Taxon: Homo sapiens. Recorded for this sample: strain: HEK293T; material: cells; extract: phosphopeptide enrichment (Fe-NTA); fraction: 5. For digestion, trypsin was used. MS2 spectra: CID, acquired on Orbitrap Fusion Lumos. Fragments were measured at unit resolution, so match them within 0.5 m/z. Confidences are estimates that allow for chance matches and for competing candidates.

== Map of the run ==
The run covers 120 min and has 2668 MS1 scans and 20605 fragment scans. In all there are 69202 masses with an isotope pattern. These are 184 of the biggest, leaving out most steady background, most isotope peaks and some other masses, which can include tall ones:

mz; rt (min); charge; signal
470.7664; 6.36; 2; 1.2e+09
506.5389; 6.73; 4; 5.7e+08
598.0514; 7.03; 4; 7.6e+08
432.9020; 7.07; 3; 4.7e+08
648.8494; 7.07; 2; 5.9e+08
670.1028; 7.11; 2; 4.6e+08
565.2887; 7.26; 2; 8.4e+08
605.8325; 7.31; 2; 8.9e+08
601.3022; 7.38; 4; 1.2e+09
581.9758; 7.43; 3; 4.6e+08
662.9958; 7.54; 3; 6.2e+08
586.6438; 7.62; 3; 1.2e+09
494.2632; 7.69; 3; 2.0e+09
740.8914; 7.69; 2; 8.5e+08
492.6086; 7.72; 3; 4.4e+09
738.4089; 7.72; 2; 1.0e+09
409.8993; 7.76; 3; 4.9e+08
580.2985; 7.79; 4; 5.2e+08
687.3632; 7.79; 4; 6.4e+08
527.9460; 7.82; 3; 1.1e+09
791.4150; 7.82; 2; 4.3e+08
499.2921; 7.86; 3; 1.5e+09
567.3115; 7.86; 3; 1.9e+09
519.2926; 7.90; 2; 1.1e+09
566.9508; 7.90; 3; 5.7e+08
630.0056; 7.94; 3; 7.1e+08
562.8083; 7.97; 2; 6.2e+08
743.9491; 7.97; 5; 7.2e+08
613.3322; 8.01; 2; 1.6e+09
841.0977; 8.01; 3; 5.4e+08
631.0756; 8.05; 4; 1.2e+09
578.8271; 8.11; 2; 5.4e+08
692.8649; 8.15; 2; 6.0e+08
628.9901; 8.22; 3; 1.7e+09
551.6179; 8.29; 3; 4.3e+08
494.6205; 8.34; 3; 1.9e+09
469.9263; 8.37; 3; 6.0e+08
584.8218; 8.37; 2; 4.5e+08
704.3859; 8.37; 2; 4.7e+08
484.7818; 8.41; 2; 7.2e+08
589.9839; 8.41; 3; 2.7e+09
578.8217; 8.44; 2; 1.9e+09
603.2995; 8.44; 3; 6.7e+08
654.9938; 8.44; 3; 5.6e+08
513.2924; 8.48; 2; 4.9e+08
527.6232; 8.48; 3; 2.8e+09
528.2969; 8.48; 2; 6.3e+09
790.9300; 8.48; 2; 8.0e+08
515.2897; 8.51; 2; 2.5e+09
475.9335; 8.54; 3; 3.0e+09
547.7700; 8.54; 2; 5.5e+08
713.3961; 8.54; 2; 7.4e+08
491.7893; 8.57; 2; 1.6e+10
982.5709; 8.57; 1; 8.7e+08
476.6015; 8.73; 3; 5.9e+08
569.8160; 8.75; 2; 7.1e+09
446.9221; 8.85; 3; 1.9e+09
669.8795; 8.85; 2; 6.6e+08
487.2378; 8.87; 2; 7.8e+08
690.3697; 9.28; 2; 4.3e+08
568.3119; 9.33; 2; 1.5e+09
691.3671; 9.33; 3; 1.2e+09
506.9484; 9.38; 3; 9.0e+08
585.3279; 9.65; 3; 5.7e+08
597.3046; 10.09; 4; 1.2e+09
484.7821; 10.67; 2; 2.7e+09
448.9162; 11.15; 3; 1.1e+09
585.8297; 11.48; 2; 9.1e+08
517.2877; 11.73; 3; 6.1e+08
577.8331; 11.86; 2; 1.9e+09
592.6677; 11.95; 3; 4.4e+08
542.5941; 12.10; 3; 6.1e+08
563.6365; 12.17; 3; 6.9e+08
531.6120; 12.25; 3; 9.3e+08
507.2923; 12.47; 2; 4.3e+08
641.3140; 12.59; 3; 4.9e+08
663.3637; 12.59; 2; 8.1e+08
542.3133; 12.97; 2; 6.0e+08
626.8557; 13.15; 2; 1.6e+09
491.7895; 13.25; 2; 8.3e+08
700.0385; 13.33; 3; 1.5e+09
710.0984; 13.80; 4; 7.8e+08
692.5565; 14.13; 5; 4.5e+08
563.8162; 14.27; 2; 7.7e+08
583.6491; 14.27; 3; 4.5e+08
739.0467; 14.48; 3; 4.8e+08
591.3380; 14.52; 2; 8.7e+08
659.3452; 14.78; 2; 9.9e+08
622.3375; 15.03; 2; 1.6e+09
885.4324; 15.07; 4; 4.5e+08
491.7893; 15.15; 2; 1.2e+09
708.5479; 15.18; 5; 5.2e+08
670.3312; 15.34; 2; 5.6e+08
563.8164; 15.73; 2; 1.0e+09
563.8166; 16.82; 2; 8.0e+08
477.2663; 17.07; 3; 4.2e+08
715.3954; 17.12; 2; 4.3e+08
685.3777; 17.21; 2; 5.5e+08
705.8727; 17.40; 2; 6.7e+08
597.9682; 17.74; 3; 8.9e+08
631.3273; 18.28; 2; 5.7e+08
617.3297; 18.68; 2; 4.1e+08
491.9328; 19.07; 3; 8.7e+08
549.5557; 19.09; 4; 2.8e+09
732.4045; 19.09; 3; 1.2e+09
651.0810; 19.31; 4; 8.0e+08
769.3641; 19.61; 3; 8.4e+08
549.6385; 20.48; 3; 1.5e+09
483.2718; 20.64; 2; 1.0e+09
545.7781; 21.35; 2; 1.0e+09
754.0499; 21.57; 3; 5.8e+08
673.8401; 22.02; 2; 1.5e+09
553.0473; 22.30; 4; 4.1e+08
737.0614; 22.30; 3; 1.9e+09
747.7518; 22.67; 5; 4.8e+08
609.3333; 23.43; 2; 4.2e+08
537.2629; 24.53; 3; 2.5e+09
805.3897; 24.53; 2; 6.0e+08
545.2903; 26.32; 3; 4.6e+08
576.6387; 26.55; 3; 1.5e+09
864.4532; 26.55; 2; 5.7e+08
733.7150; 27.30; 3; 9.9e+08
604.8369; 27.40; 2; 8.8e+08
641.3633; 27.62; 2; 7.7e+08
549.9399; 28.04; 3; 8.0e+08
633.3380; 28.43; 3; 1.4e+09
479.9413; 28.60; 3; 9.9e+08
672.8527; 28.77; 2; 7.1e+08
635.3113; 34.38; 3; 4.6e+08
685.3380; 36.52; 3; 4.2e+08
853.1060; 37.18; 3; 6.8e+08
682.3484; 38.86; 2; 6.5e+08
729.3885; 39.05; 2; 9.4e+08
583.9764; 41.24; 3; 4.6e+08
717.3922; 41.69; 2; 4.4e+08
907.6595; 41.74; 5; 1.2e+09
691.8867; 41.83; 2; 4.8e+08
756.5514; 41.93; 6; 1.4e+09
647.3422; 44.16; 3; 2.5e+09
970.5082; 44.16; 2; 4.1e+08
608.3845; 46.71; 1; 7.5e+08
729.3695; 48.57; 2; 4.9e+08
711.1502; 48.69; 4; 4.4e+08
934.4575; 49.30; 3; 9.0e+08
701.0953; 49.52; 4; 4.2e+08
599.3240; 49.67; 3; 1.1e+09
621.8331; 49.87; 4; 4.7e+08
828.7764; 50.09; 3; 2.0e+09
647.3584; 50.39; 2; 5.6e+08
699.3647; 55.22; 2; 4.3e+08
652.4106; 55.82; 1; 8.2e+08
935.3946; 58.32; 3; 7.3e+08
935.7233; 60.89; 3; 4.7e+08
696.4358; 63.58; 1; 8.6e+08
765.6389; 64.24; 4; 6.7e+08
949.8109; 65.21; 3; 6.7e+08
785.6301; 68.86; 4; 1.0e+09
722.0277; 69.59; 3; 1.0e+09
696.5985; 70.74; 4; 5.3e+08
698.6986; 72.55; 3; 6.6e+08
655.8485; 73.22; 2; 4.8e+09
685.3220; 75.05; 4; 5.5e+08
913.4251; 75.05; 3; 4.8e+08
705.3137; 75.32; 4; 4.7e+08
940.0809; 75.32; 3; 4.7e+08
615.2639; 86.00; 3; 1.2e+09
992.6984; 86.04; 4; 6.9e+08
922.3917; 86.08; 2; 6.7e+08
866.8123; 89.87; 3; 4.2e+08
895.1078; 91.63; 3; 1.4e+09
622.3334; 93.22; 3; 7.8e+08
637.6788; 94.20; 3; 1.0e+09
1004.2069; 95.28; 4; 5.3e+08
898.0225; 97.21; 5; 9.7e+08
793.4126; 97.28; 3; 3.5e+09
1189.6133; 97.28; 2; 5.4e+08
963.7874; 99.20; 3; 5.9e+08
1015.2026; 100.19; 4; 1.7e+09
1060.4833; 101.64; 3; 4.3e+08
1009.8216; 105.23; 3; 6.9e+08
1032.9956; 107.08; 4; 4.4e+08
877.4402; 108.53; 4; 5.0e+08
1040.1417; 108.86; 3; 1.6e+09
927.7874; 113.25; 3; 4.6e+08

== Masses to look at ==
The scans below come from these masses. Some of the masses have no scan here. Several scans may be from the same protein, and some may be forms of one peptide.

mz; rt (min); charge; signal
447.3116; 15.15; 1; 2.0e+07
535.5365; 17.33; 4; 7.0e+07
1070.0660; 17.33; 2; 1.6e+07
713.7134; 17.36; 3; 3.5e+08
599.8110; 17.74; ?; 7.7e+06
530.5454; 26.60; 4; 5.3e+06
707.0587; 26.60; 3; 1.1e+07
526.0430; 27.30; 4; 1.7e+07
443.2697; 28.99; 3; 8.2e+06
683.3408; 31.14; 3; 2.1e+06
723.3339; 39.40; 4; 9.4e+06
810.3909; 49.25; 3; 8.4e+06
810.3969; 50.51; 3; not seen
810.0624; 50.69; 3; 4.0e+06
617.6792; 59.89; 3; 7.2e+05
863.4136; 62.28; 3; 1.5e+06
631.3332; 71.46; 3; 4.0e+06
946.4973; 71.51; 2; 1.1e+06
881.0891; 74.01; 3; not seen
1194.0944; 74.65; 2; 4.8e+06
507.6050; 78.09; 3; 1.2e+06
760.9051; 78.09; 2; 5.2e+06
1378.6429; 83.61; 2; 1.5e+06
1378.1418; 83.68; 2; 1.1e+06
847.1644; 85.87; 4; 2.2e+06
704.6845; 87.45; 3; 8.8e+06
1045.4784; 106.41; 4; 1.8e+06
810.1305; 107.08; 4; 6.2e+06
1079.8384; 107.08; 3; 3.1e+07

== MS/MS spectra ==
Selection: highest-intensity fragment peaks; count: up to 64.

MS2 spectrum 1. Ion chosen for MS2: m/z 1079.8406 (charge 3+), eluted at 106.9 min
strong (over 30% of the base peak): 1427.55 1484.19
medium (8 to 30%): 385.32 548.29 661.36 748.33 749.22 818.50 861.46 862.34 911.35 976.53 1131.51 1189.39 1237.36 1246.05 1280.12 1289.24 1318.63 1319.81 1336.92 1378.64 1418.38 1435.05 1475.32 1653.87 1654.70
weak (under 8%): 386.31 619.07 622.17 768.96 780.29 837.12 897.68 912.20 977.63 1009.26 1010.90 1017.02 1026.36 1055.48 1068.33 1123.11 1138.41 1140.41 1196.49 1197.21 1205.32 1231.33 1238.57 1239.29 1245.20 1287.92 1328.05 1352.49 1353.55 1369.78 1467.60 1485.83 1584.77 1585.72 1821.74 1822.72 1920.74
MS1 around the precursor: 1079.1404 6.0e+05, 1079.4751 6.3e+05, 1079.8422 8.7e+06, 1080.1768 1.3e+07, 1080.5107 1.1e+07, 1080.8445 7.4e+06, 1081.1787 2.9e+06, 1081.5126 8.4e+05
ID: (+229.16)-YTQGTGGDEVDDS(+79.97)VSVNDIDLSLYIPR
Chance of being right: 0.55
Alternative assignments: (+229.16)-YTQGTGGDEVDDSVS(+79.97)VNDIDLSLYIPR, probability 0.40
Localization is not certain.
Ions assigned, assuming the first:
y_3 385.32
y_3 isotope 386.31
y_4 548.29
b_3 622.17
y_5 661.36
y_6 748.33
y_6 isotope 749.22
b_13-H3PO4^2 768.96
b_5 780.29
b_14-H3PO4^2 818.50
y_15-H3PO4^2 837.12
y_7 861.46
b_16-H3PO4^2 or b_15^2 911.35
y_8 976.53
y_8 isotope 977.63
b_19^2 1131.51
b_9 1138.41
b_20^2 1189.39
b_21-H3PO4^2 1196.49
y_23-H3PO4^2 1231.33
y_23^2 or b_22-H2O^2 1280.12
b_22^2 1289.24
y_11 1318.63
y_11 isotope 1319.81
b_11 1352.49
b_24-H3PO4^2 1378.64
b_24-H2O^2 1418.38
b_24^2 1427.55
b_25-H3PO4^2 1435.05
b_12 1467.60
b_16-H3PO4 1821.74
b_16-H3PO4 isotope 1822.72

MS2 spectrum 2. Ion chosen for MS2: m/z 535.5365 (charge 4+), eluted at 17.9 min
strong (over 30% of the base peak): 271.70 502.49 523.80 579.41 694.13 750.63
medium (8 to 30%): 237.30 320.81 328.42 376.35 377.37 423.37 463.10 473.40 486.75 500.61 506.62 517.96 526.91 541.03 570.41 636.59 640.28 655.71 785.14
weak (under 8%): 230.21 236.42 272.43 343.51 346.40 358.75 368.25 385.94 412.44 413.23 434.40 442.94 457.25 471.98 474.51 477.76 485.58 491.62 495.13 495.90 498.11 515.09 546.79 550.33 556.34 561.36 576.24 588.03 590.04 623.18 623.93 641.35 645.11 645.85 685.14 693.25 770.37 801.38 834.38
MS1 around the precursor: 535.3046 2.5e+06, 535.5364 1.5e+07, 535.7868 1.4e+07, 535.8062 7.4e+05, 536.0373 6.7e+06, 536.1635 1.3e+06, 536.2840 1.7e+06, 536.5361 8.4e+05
ID: (+229.16)-K(+229.16)EEPSQNDIS(+79.97)PK(+229.16)
Chance of being right: 0.99
Ions assigned:
y_2^2 237.30
y_3-H3PO4^2 271.70
y_3^2 320.81
y_4-H3PO4^2 328.42
y_1 376.35
b_3^2 423.37
y_2 473.40
y_2 isotope 474.51
b_6-H2O^2 570.41
b_6^2 579.41
b_7^2 636.59
y_3 640.28
y_3 isotope 641.35
b_8^2 694.13
b_9^2 750.63
b_10-H3PO4^2 785.14

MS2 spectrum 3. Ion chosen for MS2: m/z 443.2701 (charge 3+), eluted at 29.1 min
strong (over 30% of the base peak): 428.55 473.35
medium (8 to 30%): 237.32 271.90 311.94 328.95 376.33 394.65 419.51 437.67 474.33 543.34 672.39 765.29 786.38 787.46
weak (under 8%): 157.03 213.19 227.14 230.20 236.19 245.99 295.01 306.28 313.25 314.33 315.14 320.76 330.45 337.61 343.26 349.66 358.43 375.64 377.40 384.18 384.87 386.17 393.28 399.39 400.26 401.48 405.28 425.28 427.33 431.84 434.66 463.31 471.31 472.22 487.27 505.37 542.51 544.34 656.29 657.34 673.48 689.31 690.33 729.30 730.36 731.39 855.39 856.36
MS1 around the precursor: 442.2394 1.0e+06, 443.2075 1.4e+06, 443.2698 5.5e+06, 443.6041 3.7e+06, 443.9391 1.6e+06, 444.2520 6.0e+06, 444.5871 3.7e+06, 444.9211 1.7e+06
ID: unidentified

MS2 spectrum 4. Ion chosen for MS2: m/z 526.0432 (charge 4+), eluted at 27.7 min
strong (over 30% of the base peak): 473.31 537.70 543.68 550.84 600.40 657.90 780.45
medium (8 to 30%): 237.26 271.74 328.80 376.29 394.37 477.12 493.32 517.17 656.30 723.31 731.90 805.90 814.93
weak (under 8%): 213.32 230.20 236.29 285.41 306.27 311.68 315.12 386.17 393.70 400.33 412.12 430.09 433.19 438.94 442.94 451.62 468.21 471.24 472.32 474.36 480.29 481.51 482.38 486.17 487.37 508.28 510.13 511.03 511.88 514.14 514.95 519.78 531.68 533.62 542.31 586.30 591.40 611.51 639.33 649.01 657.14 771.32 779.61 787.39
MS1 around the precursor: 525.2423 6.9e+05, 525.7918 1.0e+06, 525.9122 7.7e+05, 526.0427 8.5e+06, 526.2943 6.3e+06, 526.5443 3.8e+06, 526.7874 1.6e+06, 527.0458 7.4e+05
ID: (+229.16)-K(+229.16)AEPSEVDMNS(-18.01)PK(+229.16)
Chance of being right: 0.90
Ions assigned:
y_2^2 237.26
y_3^2 271.74
y_4^2 328.80
y_1 376.29
b_3^2 or y_5^2 394.37
y_2 473.31
y_2 isotope 474.36
y_3 542.31
b_6^2 550.84
b_7^2 600.40
y_4 656.30
y_10^2 or b_8^2 657.90
b_9^2 723.31
b_10^2 780.45
b_11-H2O^2 805.90
b_11^2 814.93

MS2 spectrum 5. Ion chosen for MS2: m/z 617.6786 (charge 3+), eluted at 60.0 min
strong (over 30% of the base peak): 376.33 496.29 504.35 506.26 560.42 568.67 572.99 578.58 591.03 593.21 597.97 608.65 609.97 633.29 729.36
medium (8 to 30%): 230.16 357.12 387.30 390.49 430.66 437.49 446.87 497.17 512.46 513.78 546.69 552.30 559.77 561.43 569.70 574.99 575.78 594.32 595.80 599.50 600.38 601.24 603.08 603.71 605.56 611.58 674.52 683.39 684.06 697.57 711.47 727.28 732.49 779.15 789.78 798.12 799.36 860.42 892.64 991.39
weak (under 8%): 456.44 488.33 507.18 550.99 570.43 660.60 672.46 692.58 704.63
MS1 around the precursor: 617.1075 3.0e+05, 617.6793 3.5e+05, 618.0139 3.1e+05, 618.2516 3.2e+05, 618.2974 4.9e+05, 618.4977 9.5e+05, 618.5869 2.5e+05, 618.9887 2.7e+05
ID: (+229.16)-EEYQLVQVEQK(+229.16)
Chance of being right: 0.90
Ions assigned:
y_1 376.33
y_5^2 430.66
b_5^2 446.87
b_2 488.33
b_6^2 496.29
y_2 504.35
b_7^2 560.42
b_8^2 609.97
y_3 633.29
b_9^2 674.52
b_10-H2O^2 729.36
y_4 732.49
y_5 860.42
b_5 892.64
b_6 991.39

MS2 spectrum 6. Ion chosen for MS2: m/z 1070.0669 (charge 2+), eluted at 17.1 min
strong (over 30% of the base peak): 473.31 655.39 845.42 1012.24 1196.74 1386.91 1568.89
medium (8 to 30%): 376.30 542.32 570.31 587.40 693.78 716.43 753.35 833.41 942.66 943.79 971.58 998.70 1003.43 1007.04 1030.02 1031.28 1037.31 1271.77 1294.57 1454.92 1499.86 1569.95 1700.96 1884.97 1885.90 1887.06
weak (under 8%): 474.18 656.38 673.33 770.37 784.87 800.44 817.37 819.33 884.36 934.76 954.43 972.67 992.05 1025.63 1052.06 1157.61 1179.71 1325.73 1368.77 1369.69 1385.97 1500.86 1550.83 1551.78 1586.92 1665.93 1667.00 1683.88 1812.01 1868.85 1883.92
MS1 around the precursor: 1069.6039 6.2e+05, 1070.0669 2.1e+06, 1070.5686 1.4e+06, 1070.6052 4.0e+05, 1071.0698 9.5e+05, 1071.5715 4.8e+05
ID: (+229.16)-K(+229.16)EEPSQNDIS(+79.97)PK(+229.16)
Chance of being right: 0.99
Ions assigned:
y_1 376.30
y_2 473.31
y_2 isotope 474.18
y_3-H3PO4 542.32
b_1 587.40
y_4-H3PO4 655.39
y_4-H3PO4 isotope 656.38
b_2 716.43
y_4 753.35
y_5-H3PO4 770.37
b_10-H3PO4^2 784.87
a_3 817.37
b_11-H3PO4^2 833.41
b_3 845.42
y_6-H3PO4 884.36
b_4 942.66
b_6 1157.61
y_8-H2O 1179.71
y_9-H3PO4 1196.74
b_7 1271.77
y_9 1294.57
y_10-H3PO4 1325.73
b_8-H2O 1368.77
b_8 1386.91
y_11-H3PO4 1454.92
b_9 1499.86
b_9 isotope 1500.86
b_10-H3PO4 1568.89
b_10-H3PO4 isotope 1569.95
b_11-H3PO4 1665.93

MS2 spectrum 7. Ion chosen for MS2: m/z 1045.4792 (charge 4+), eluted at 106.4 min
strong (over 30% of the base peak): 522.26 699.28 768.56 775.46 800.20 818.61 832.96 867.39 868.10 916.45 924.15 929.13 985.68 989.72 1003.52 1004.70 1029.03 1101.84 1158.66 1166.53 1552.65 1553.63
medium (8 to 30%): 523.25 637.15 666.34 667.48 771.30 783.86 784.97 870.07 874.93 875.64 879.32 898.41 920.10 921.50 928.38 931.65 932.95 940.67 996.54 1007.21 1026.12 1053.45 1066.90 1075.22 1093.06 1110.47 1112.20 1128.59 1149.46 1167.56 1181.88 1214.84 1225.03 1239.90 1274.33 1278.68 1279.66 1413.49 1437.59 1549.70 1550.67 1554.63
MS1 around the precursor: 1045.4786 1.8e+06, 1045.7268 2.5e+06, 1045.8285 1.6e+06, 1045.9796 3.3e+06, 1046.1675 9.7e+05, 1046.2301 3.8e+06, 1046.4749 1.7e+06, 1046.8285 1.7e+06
ID: (+229.16)-NLELS(+79.97)PEGEEQESLLQPDQPSPEFTFQYDPSYR
Chance of being right: 0.98
Ions assigned:
y_4 522.26
y_4 isotope 523.25
y_5 637.15
b_4 699.28
y_12^2 775.46
y_6 800.20
y_14^2 867.39
y_7 928.38
b_14^2 932.95
b_16-H3PO4^2 1004.70
b_16^2 or b_17-H3PO4^2 1053.45
y_8 1075.22
b_17-H2O^2 or y_18-NH3^2 1093.06
b_17^2 or y_18^2 1101.84
b_18-H3PO4^2 1110.47
b_8 1149.46
b_11-H3PO4 1437.59
y_12 1549.70
y_12 isotope 1550.67
b_25^2 1552.65

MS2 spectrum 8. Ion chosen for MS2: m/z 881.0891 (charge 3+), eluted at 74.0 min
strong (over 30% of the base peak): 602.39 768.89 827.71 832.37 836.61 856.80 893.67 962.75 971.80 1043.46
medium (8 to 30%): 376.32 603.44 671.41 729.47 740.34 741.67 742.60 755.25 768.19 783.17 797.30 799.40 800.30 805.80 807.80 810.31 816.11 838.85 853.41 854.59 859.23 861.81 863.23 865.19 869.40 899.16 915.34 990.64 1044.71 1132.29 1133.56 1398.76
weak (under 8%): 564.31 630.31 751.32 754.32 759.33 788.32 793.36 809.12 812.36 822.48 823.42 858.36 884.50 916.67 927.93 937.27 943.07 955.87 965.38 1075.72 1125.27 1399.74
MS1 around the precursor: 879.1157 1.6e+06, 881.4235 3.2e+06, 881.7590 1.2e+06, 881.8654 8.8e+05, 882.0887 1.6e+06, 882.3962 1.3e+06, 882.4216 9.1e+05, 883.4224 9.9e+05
ID: (+229.16)-LSEAVWQPEEHYSSS(+79.97)PEK(+229.16)
Chance of being right: 0.80
Alternative assignments: (+229.16)-LSEAVWQPEEHYS(+79.97)SSPEK(+229.16), probability 0.10; (+229.16)-LSEAVWQPEEHYSS(+79.97)SPEK(+229.16), probability 0.05
Localization is not certain.
Ions assigned, assuming the first:
y_1 376.32
y_3 602.39
y_3 isotope 603.44
b_4 630.31
y_4-H3PO4 671.41
b_5 729.47
b_11-H2O^2 759.33
y_11^2 800.30
b_13-H2O^2 884.50
b_13^2 893.67
b_6 915.34
b_14-H2O^2 927.93
b_14^2 937.27
b_15-H3PO4^2 971.80
b_7 1043.46
b_17^2 1133.56
b_10 1398.76
b_10 isotope 1399.74

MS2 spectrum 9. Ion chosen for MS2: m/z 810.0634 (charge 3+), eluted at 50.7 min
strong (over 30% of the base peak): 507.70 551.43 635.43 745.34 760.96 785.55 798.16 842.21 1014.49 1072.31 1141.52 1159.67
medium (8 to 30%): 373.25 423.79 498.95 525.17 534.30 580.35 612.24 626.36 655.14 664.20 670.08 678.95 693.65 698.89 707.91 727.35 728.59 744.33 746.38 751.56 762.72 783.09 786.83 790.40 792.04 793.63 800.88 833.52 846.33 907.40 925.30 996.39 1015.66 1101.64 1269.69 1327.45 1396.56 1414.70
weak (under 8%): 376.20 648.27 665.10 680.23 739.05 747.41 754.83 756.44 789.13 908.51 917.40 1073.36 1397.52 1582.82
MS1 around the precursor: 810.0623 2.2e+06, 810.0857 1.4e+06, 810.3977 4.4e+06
ID: (+229.16)-S(+79.97)PDASSAFSPASPATPNGTK(+229.16)
Chance of being right: 0.80
Alternative assignments: (+229.16)-SPDAS(+79.97)SAFSPASPATPNGTK(+229.16), probability 0.15
Localization is not certain.
Ions assigned, assuming the first:
y_5^2 373.25
y_1 376.20
y_6^2 423.79
y_8^2 507.70
y_3 534.30
y_9^2 551.43
y_11-H2O^2 626.36
y_11^2 635.43
y_4 648.27
b_11-H2O^2 655.14
b_11^2 664.20
y_12^2 678.95
b_4 680.23
b_12-H2O^2 698.89
b_12^2 707.91
y_5-H2O 727.35
y_5 745.34
y_5 isotope 746.38
b_14^2 792.04
b_15-H3PO4^2 793.63
b_15-H2O^2 833.52
b_15^2 842.21
y_6 846.33
b_7-H2O 907.40
b_7-H2O isotope 908.51
y_7 917.40
b_7 925.30
y_8-H2O 996.39
y_8 1014.49
y_8 isotope 1015.66
b_8 1072.31
b_8 isotope 1073.36
y_9 1101.64
b_9-H2O 1141.52
b_9 1159.67
y_11 1269.69
b_11 1327.45
b_12-H2O 1396.56
b_12-H2O isotope 1397.52
b_12 1414.70
b_14 1582.82

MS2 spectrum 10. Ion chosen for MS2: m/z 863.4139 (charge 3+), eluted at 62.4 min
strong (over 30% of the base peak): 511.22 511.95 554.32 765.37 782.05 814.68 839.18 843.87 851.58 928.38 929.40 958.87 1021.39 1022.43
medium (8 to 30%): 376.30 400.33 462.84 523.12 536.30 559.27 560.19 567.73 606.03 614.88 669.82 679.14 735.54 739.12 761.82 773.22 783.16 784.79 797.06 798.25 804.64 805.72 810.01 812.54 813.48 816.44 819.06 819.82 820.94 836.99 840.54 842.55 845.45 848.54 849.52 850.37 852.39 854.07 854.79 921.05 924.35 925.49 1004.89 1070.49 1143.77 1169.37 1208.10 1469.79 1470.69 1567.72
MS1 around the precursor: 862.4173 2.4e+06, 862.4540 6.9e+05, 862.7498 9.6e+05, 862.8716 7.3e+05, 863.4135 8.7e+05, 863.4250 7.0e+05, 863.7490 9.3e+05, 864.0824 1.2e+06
ID: (+229.16)-VAPQNDS(+79.97)FGTQLPPMHQQQR
Chance of being right: 0.50
Alternative assignments: (+229.16)-VAPQNDSFGT(+79.97)QLPPMHQQQR, probability 0.45
Localization is not certain.
Ions assigned, assuming the first:
b_2 400.33
y_7^2 462.84
y_8^2 or b_7^2 511.22
y_4 559.27
y_9^2 567.73
b_10-H3PO4^2 614.88
b_11-H3PO4^2 or y_5-NH3 679.14
b_12-H3PO4^2 735.54
y_13^2 or b_12^2 784.79
y_14-H3PO4^2 819.06
y_7 924.35
y_8 or b_7 1021.39
b_8-H3PO4 or b_17-H2O^2 1070.49
b_18^2 1143.77
b_12-H3PO4 1469.79
b_12-H3PO4 isotope 1470.69
y_13 or b_12 1567.72

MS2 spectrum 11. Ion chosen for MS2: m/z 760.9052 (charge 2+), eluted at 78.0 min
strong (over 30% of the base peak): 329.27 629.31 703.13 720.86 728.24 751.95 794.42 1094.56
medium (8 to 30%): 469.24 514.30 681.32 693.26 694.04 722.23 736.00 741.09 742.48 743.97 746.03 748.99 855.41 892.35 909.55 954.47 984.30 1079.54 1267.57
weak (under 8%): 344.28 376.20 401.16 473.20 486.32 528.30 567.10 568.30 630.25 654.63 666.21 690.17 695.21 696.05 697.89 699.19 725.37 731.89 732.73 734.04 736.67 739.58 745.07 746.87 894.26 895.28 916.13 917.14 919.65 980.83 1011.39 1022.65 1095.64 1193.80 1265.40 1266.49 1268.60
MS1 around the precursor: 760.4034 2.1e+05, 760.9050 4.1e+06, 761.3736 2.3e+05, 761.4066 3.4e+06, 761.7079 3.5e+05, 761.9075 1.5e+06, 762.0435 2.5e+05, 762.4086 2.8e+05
ID: (+229.16)-NGIDILVGT(+79.97)PGR
Chance of being right: 0.99
Ions assigned:
y_3 329.27
b_1 344.28
b_2 401.16
y_5-H3PO4 469.24
a_3 486.32
b_3 514.30
y_5 567.10
y_6-H3PO4 568.30
b_4 629.31
b_4 isotope 630.25
y_6 666.21
y_7-H3PO4 681.32
b_5-NH3 725.37
b_5 742.48
prec-H2O^2 751.95
y_8-H3PO4 794.42
b_6 855.41
y_8 892.35
y_9-H3PO4 909.55
b_7 954.47
b_8 1011.39
y_10-H3PO4 1022.65
y_11-H3PO4 1079.54
b_9-H3PO4 1094.56
b_9-H3PO4 isotope 1095.64

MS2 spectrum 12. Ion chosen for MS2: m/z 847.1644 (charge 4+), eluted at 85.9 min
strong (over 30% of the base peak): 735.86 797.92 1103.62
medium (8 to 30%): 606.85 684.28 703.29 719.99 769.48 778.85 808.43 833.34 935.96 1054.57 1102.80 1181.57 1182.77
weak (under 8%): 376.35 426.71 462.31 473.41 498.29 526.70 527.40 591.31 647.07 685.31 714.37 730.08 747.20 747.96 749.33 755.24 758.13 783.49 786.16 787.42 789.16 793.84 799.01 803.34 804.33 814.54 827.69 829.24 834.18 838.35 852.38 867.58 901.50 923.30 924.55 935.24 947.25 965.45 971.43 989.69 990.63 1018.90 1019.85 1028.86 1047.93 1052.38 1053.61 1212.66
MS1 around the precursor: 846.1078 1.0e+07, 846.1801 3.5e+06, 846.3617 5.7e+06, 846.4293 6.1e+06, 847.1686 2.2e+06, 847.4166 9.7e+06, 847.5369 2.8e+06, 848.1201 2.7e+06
ID: (+229.16)-VPEEPAAEEPAS(+79.97)PEESSGLSLLHQESK(+229.16)
Chance of being right: 0.80
Alternative assignments: (+229.16)-VPEEPAAEEPASPEES(+79.97)SGLSLLHQESK(+229.16), probability 0.10; something else, probability 0.10
Localization is not certain.
Ions assigned, assuming the first:
b_4 684.28
b_4 isotope 685.31
y_4-NH3 or y_17^3 703.29
y_4 719.99
y_18^3 735.86
y_19^3 778.85
b_6 852.38
b_7 923.30
y_15^2 or b_15^2 935.96
y_16^2 1018.90
b_8 1052.38
y_17^2 1054.57
y_18^2 or b_20-H3PO4^2 1102.80
b_9 1181.57
b_9 isotope 1182.77

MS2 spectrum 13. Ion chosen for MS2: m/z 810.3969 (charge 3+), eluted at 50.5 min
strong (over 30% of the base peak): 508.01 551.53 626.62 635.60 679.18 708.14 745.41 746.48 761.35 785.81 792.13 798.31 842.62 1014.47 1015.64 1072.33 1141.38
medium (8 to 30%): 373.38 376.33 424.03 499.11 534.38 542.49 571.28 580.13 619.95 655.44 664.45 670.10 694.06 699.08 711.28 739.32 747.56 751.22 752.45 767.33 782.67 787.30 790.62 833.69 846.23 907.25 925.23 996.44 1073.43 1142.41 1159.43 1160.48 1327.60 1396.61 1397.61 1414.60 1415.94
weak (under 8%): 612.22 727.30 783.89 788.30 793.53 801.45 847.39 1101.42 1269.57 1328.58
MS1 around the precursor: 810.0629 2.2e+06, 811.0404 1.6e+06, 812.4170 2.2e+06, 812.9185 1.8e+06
ID: (+229.16)-S(+79.97)PDASSAFSPASPATPNGTK(+229.16) at M+1
Chance of being right: 0.65
Alternative assignments: (+229.16)-SPDAS(+79.97)SAFSPASPATPNGTK(+229.16) at M+1, probability 0.25; (+229.16)-SPDASS(+79.97)AFSPASPATPNGTK(+229.16) at M+1, probability 0.05
Localization is not certain.
Ions assigned, assuming the first:
y_5^2 373.38
y_1 376.33
y_3 534.38
b_9^2 or b_10-H3PO4^2 580.13
y_11^2 635.60
b_11-H2O^2 655.44
b_11^2 664.45
y_12^2 679.18
b_12^2 708.14
y_5-H2O 727.30
y_5 745.41
y_5 isotope 746.48
y_13^2 752.45
b_5 767.33
b_14^2 792.13
b_15-H3PO4^2 793.53
b_15^2 842.62
b_7-H2O 907.25
b_7 925.23
y_8-H2O 996.44
y_8 1014.47
y_8 isotope 1015.64
b_8 1072.33
b_8 isotope 1073.43
y_9 1101.42
b_9-H2O 1141.38
b_9-H2O isotope 1142.41
b_9 1159.43
b_9 isotope 1160.48
y_11 1269.57
b_11 1327.60
b_11 isotope 1328.58
b_12 1414.60

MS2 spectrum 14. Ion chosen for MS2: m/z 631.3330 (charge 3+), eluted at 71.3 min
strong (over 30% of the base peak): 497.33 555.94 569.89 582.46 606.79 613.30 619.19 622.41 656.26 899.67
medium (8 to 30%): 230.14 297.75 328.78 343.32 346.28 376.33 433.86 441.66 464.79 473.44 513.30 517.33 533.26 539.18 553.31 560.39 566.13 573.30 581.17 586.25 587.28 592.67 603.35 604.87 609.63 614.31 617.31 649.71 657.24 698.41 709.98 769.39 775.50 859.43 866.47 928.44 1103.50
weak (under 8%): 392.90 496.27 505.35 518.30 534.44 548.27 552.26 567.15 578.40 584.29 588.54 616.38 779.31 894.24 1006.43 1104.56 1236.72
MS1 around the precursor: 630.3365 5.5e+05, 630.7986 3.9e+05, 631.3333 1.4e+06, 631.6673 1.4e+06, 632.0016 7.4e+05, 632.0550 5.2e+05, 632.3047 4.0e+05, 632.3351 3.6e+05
ID: (+229.16)-LPGPPPAS(+79.97)PIPTEGPR
Chance of being right: 0.99
Ions assigned:
y_6^2 328.78
b_1 343.32
y_8^2 433.86
b_8-H3PO4^2 464.79
b_3 497.33
b_9-H3PO4^2 513.30
y_9^2 517.33
y_11-H3PO4^2 552.26
b_10-H3PO4^2 569.89
b_10^2 619.19
y_12^2 or y_13-H3PO4^2 649.71
y_6 656.26
y_6 isotope 657.24
y_13^2 698.41
y_7 769.39
y_15^2 775.50
b_7 or b_15^2 859.43
y_8 866.47
b_8-H3PO4 928.44
y_10-H3PO4 1006.43
y_11-H3PO4 1103.50
b_10 1236.72

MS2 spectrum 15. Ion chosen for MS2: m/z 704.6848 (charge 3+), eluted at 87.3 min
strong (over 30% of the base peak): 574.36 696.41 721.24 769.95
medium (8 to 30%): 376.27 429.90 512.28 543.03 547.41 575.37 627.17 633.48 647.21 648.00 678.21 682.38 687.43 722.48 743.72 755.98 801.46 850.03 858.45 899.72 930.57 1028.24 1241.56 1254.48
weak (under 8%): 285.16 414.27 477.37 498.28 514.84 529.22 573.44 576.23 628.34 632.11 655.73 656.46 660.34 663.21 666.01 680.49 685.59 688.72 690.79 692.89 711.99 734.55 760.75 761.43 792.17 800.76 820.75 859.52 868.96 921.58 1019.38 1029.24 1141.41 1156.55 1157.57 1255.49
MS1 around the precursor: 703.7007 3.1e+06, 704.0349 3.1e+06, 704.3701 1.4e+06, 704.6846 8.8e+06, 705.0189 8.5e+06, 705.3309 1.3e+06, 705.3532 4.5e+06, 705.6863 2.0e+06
ID: (+229.16)-S(+79.97)DDGTQDLLHFPTK(+229.16)
Chance of being right: 0.90
Alternative assignments: (+229.16)-SDDGT(+79.97)QDLLHFPTK(+229.16), probability 0.10
Localization is not certain.
Ions assigned, assuming the first:
y_1 376.27
b_2-H3PO4 414.27
y_5^2 429.90
y_2 477.37
b_2 512.28
b_7^2 514.84
b_3-H3PO4 529.22
y_7^2 543.03
y_3 574.36
y_3 isotope 575.37
b_3 627.17
b_3 isotope 628.34
b_10-H3PO4^2 647.21
b_10-H2O^2 687.43
b_10^2 696.41
y_4 or b_11-H3PO4^2 721.24
y_11^2 743.72
b_11-H2O^2 760.75
b_11^2 769.95
y_5 858.45
y_5 isotope 859.52
b_13^2 868.96
b_7 1028.24
b_7 isotope 1029.24
b_8 1141.41
b_9-H3PO4 1156.55
b_9-H3PO4 isotope 1157.57
b_9 1254.48
b_9 isotope 1255.49

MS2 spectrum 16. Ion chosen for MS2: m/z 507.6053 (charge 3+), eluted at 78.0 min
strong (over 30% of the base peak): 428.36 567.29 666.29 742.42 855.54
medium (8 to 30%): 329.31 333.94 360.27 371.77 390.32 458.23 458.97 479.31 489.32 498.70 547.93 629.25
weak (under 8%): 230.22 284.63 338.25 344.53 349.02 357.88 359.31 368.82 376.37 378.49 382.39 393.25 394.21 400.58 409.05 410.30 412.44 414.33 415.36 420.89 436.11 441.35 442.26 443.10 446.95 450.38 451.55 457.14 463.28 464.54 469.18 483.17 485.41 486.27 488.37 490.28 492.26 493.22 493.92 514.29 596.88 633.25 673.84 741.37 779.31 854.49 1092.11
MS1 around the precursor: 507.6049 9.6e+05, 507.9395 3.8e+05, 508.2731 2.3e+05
The same neutral mass as scan 11, at another charge and at about the same time. Recurring here: that scan's b_4, b_5, b_6, y_3, y_5 and y_6.
ID: (+229.16)-NGIDILVGT(+79.97)PGR
Chance of being right: 0.99
Ions assigned:
y_3 329.31
y_6^2 333.94
b_5^2 371.77
y_7^2 390.32
b_6^2 428.36
y_8^2 446.95
y_5-H3PO4 469.18
y_4-H2O 492.26
b_9-H3PO4^2 547.93
y_5 567.29
b_4 629.25
y_6 666.29
b_5 742.42
y_7 779.31
b_6 855.54

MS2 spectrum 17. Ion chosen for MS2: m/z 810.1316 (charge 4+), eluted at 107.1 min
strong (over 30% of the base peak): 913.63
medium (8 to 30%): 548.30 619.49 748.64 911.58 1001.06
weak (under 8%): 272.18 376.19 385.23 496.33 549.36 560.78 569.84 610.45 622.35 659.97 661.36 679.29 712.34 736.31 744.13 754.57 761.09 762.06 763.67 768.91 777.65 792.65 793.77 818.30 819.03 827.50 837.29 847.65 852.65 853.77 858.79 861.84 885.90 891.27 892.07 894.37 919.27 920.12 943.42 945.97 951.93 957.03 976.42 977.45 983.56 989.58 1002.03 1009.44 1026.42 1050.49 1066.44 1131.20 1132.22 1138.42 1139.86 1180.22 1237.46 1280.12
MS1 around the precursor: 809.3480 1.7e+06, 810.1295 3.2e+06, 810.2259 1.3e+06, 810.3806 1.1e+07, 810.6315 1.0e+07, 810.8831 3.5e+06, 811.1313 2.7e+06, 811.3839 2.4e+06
ID: (+229.16)-YTQGTGGDEVDDSVS(+79.97)VNDIDLSLYIPR
Chance of being right: 0.75
Alternative assignments: (+229.16)-YTQGTGGDEVDDS(+79.97)VSVNDIDLSLYIPR, probability 0.20
Localization is not certain.
Ions assigned, assuming the first:
y_2 272.18
y_3 385.23
y_4 548.30
y_4 isotope 549.36
b_10^2 619.49
b_3 622.35
b_13-H2O^2 768.91
b_14^2 827.50
b_15-H3PO4^2 861.84
y_15^2 885.90
b_16-H3PO4^2 911.58
y_16^2 943.42
y_17^2 1001.06
b_8 1009.44
y_18^2 1050.49
b_9 1138.42

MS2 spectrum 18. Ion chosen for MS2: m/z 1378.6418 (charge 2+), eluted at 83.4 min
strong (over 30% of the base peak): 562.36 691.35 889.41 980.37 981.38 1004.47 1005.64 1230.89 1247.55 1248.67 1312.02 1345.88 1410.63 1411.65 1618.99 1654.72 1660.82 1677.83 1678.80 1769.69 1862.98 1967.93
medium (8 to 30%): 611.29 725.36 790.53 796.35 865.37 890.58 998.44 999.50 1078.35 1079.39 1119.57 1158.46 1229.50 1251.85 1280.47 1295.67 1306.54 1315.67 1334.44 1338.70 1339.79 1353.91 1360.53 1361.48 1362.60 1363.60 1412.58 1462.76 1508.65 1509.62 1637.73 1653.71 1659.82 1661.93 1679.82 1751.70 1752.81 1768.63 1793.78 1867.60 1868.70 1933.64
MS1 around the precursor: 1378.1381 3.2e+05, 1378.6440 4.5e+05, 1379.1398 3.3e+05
ID: (+229.16)-LMHNAS(+79.97)DSEVDQ(+0.98)DDVVEWK(+229.16)
Chance of being right: 0.55
Alternative assignments: (+229.16)-LMHNASDS(+79.97)EVDQDDVVEWK(+229.16) at M+1, probability 0.20; (+229.16)-LMHNAS(+79.97)DSEVDQDDVVEWK(+229.16) at M+1, probability 0.15
Ions assigned, assuming the first:
y_2 562.36
b_3 611.29
y_3 691.35
b_4 725.36
y_4 790.53
b_5 796.35
b_6-H3PO4 865.37
y_5 889.41
y_5 isotope 890.58
b_7-H3PO4 980.37
y_6 1004.47
y_6 isotope 1005.64
b_7 1078.35
b_7 isotope 1079.39
y_7 1119.57
y_18-H3PO4^2 1158.46
y_8 1248.67
b_10-H3PO4 1295.67
y_9 1363.60
b_11-H3PO4 1410.63
y_10 1462.76
b_11 1508.65
b_11 isotope 1509.62
b_12 1637.73
b_13-H3PO4 1654.72
y_12 1678.80
y_12 isotope 1679.82
b_13 1752.81
b_14-H3PO4 1769.69
y_13 1793.78
y_14-H3PO4 1862.98
b_14 1867.60
b_16-H3PO4 1967.93

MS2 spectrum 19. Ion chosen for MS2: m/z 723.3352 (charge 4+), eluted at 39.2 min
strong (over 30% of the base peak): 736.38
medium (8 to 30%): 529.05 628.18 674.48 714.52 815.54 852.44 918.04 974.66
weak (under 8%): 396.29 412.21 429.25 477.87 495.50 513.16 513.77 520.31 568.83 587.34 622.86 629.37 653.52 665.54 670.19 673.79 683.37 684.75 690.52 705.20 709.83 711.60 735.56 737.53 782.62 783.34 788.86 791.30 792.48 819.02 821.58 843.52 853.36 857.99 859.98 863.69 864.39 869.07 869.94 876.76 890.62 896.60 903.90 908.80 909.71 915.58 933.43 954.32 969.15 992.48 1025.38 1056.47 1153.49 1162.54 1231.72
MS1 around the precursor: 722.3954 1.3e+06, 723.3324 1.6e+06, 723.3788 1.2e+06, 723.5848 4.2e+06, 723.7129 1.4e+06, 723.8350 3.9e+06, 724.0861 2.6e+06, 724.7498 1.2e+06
ID: (+229.16)-QQAAYYAQTS(+79.97)PQGMPQHPPAPQGQ
Chance of being right: 0.80
Alternative assignments: (+229.16)-QQAAYYAQT(+79.97)SPQGMPQHPPAPQGQ, probability 0.10
Localization is not certain.
Ions assigned, assuming the first:
y_4 429.25
y_10^2 or a_3 529.05
b_4 628.18
b_4 isotope 629.37
b_5 791.30
b_5 isotope 792.48
y_15^2 819.02
b_13^2 852.44
b_14^2 918.04
y_17^2 933.43
b_6 954.32
y_10 1056.47

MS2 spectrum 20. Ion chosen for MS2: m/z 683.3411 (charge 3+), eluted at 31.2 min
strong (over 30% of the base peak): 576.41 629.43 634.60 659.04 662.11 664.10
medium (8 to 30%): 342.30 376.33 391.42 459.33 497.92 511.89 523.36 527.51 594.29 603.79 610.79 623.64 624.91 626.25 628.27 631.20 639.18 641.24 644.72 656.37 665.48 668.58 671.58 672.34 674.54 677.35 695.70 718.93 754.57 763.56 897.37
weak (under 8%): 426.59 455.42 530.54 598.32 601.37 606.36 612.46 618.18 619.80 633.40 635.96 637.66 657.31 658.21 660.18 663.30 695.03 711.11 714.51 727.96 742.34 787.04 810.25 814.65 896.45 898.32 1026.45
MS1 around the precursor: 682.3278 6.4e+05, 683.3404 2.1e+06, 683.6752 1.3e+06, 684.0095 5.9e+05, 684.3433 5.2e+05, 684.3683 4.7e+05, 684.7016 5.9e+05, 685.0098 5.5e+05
ID: (+229.16)-LRS(+79.97)DAGLESDTAM(+15.99)K(+229.16)
Chance of being right: 0.99
Ions assigned:
b_4-H3PO4^2 342.30
y_1 376.33
b_4^2 391.42
b_7^2 511.89
y_2 523.36
b_8-H3PO4^2 527.51
b_8^2 576.41
y_3 594.29
b_9-H2O^2 610.79
b_9^2 619.80
b_10-H3PO4^2 628.27
y_10^2 634.60
b_12-H3PO4^2 714.51
b_11-H2O^2 718.93
b_11^2 727.96
b_12^2 763.56
y_5 810.25
y_6 897.37
y_6 isotope 898.32
y_7 1026.45

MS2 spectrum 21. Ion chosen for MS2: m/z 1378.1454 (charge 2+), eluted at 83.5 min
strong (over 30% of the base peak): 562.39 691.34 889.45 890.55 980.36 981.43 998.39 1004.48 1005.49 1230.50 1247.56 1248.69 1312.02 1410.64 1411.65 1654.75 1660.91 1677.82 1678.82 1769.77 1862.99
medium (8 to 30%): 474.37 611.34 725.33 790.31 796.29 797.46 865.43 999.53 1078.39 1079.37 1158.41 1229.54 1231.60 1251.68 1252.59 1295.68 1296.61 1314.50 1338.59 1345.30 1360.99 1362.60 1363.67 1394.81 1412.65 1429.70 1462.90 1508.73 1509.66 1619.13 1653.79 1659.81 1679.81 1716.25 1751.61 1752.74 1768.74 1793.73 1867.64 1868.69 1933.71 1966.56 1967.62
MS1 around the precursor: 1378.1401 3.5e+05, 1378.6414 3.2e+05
ID: (+229.16)-LMHNASDS(+79.97)EVDQDDVVEWK(+229.16)
Chance of being right: 0.50
Alternative assignments: (+229.16)-LMHNAS(+79.97)DSEVDQDDVVEWK(+229.16), probability 0.35
Localization is not certain.
Ions assigned, assuming the first:
b_2 474.37
y_2 562.39
b_3 611.34
y_3 691.34
b_4 725.33
y_4 790.31
b_5 796.29
b_6-H2O 865.43
y_5 889.45
y_5 isotope 890.55
b_7-H2O or y_14^2 980.36
b_7 998.39
b_7 isotope 999.53
y_6 1004.48
y_6 isotope 1005.49
y_8-H2O 1229.54
y_8-NH3 1230.50
y_8-NH3 isotope 1231.60
y_8 1247.56
b_10-H3PO4 1295.68
b_10-H3PO4 isotope 1296.61
y_9 1362.60
b_11-H3PO4 1410.64
b_13-H3PO4 1653.79
y_12-H3PO4 1659.81
b_13 1751.61
b_14-H3PO4 1768.74
b_15-H3PO4 1867.64
b_15-H3PO4 isotope 1868.69

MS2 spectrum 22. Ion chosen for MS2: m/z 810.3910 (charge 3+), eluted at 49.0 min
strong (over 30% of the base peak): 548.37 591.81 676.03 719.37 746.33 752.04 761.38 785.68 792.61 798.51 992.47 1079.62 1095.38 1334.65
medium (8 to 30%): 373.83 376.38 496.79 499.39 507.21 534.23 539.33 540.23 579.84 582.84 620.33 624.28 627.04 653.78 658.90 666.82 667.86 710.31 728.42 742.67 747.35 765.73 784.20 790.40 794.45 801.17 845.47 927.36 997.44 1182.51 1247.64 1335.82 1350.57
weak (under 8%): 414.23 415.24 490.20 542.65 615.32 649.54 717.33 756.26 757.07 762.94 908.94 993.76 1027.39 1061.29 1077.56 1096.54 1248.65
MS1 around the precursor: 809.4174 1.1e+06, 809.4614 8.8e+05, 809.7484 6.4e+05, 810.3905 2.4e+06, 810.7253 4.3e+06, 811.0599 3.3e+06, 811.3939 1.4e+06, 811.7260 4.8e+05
ID: (+229.16)-SPDASSAFSPASPAT(+79.97)PN(+0.98)GTK(+229.16)
Chance of being right: 0.90
Ions assigned:
y_5^2 373.83
y_1 376.38
b_2 414.23
y_8-H3PO4^2 499.39
y_3 534.23
y_9-H3PO4^2 542.65
y_8^2 548.37
b_10-H2O^2 579.84
y_9^2 591.81
b_11-H2O^2 615.32
b_11^2 624.28
y_11-H3PO4^2 or y_10^2 627.04
y_4 649.54
b_12-H2O^2 658.90
b_12^2 667.86
y_11^2 676.03
y_12-H2O^2 710.31
y_12^2 719.37
y_5-H2O 728.42
y_5 746.33
y_5 isotope 747.35
b_14^2 752.04
b_6-H2O 756.26
y_13^2 792.61
b_7 845.47
y_6 927.36
b_8 992.47
y_8-H3PO4 997.44
b_19^2 1027.39
y_8-H2O 1077.56
b_9 1079.62
y_8 1095.38
y_8 isotope 1096.54
y_9 1182.51
b_11 1247.64
b_11 isotope 1248.65
b_12 1334.65
b_12 isotope 1335.82
y_11 1350.57

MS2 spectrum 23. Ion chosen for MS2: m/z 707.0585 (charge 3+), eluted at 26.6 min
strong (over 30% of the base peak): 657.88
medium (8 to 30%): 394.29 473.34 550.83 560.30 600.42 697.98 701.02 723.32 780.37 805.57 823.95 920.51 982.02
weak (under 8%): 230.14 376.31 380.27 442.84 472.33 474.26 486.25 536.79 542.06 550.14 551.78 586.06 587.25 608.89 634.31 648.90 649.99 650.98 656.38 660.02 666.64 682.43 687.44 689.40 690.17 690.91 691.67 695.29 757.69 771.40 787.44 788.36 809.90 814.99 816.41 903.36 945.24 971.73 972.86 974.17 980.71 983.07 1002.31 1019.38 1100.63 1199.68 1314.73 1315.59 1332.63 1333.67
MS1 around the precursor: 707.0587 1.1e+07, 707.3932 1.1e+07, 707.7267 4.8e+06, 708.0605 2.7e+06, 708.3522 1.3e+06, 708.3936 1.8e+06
Compared with scan 4, the neutral mass is about 18.01 Da heavier. Shared peaks include that scan's b_6^2, b_7^2, b_9^2, b_10^2, y_1 and y_2. Shifted by that mass, divided by the ion's charge: that scan's b_11^2 to 823.95, y_3 to 560.30.
ID: (+229.16)-K(+229.16)AEPSEVDMNSPK(+229.16)
Chance of being right: 0.99
Ions assigned:
y_1 376.31
b_3^2 394.29
y_2 473.34
y_2 isotope 474.26
b_5^2 486.25
b_6^2 550.83
y_3 560.30
b_7^2 600.42
b_8-H2O^2 648.90
y_4-H2O 656.38
b_8^2 657.88
prec-H2O^3 701.02
b_9^2 723.32
b_10-H2O^2 771.40
b_10^2 780.37
y_5 805.57
b_11-H2O^2 814.99
b_11^2 823.95
y_6 920.51
y_7 1019.38
b_6 1100.63
b_7 1199.68
y_10 1332.63
y_10 isotope 1333.67

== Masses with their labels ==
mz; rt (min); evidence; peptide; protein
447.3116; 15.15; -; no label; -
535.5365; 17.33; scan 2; (+229.16)-K(+229.16)EEPSQNDIS(+79.97)PK(+229.16); DDX21
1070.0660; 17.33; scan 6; (+229.16)-K(+229.16)EEPSQNDIS(+79.97)PK(+229.16); DDX21
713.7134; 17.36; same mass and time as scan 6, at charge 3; (+229.16)-K(+229.16)EEPSQNDIS(+79.97)PK(+229.16); DDX21
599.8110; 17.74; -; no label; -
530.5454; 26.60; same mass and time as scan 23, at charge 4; (+229.16)-K(+229.16)AEPSEVDMNSPK(+229.16); DDX21
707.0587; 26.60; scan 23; (+229.16)-K(+229.16)AEPSEVDMNSPK(+229.16); DDX21
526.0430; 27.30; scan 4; (+229.16)-K(+229.16)AEPSEVDMNS(-18.01)PK(+229.16); DDX21
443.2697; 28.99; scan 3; no label; -
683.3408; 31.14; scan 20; (+229.16)-LRS(+79.97)DAGLESDTAM(+15.99)K(+229.16); DDX21
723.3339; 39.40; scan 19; (+229.16)-QQAAYYAQTS(+79.97)PQGMPQHPPAPQGQ (site uncertain); FUBP1
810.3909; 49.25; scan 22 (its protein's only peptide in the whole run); (+229.16)-SPDASSAFSPASPAT(+79.97)PN(+0.98)GTK(+229.16); GLE1 (rests on one peptide)
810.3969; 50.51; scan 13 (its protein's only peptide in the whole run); (+229.16)-S(+79.97)PDASSAFSPASPATPNGTK(+229.16) at M+1 (site uncertain); GLE1 (rests on one peptide)
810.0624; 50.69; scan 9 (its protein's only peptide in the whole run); (+229.16)-S(+79.97)PDASSAFSPASPATPNGTK(+229.16) (site uncertain); GLE1 (rests on one peptide)
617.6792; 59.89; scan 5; (+229.16)-EEYQLVQVEQK(+229.16); DDX21
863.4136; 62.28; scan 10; (+229.16)-VAPQNDS(+79.97)FGTQLPPMHQQQR (site uncertain); a variant or close relative of FUBP1
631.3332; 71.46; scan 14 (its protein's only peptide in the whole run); (+229.16)-LPGPPPAS(+79.97)PIPTEGPR; PCNX3 (rests on one peptide)
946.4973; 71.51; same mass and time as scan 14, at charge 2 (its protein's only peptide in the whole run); (+229.16)-LPGPPPAS(+79.97)PIPTEGPR; PCNX3 (rests on one peptide)
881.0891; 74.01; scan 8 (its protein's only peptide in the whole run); (+229.16)-LSEAVWQPEEHYSSS(+79.97)PEK(+229.16) (site uncertain); DMXL1 (rests on one peptide)
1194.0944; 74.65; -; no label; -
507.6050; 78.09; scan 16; (+229.16)-NGIDILVGT(+79.97)PGR; DDX21 (or a close relative)
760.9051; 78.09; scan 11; (+229.16)-NGIDILVGT(+79.97)PGR; DDX21 (or a close relative)
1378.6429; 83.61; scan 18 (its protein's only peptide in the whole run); (+229.16)-LMHNAS(+79.97)DSEVDQ(+0.98)DDVVEWK(+229.16) (modification uncertain); ADNP (rests on one peptide)
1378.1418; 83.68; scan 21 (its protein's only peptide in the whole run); (+229.16)-LMHNASDS(+79.97)EVDQDDVVEWK(+229.16) (site uncertain); ADNP (rests on one peptide)
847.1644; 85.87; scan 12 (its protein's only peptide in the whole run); (+229.16)-VPEEPAAEEPAS(+79.97)PEESSGLSLLHQESK(+229.16) (site uncertain); MAP3K6 (rests on one peptide)
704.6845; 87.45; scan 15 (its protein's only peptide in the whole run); (+229.16)-S(+79.97)DDGTQDLLHFPTK(+229.16) (site uncertain); PRDM10 (rests on one peptide)
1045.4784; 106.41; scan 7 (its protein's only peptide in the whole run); (+229.16)-NLELS(+79.97)PEGEEQESLLQPDQPSPEFTFQYDPSYR; GPRASP2 (rests on one peptide)
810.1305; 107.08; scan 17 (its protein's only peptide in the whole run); (+229.16)-YTQGTGGDEVDDSVS(+79.97)VNDIDLSLYIPR (site uncertain); ZC3H15 (rests on one peptide)
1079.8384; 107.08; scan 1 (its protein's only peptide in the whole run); (+229.16)-YTQGTGGDEVDDS(+79.97)VSVNDIDLSLYIPR (site uncertain); ZC3H15 (rests on one peptide)

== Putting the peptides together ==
- Scans 2, 4, 5, 6, 11, 16, 20 and 23: 5 peptides of Nucleolar RNA helicase 2 (DDX21, Q9NR30). These scans cover residues 5-18, 61-73, 80-91, 307-318 and 545-555 of its 783 residues. 1 of the peptides could also come from a close relative.
- Scans 10 and 19: 2 peptides of Far upstream element-binding protein 1 (FUBP1, Q96AE4) or of its close relatives.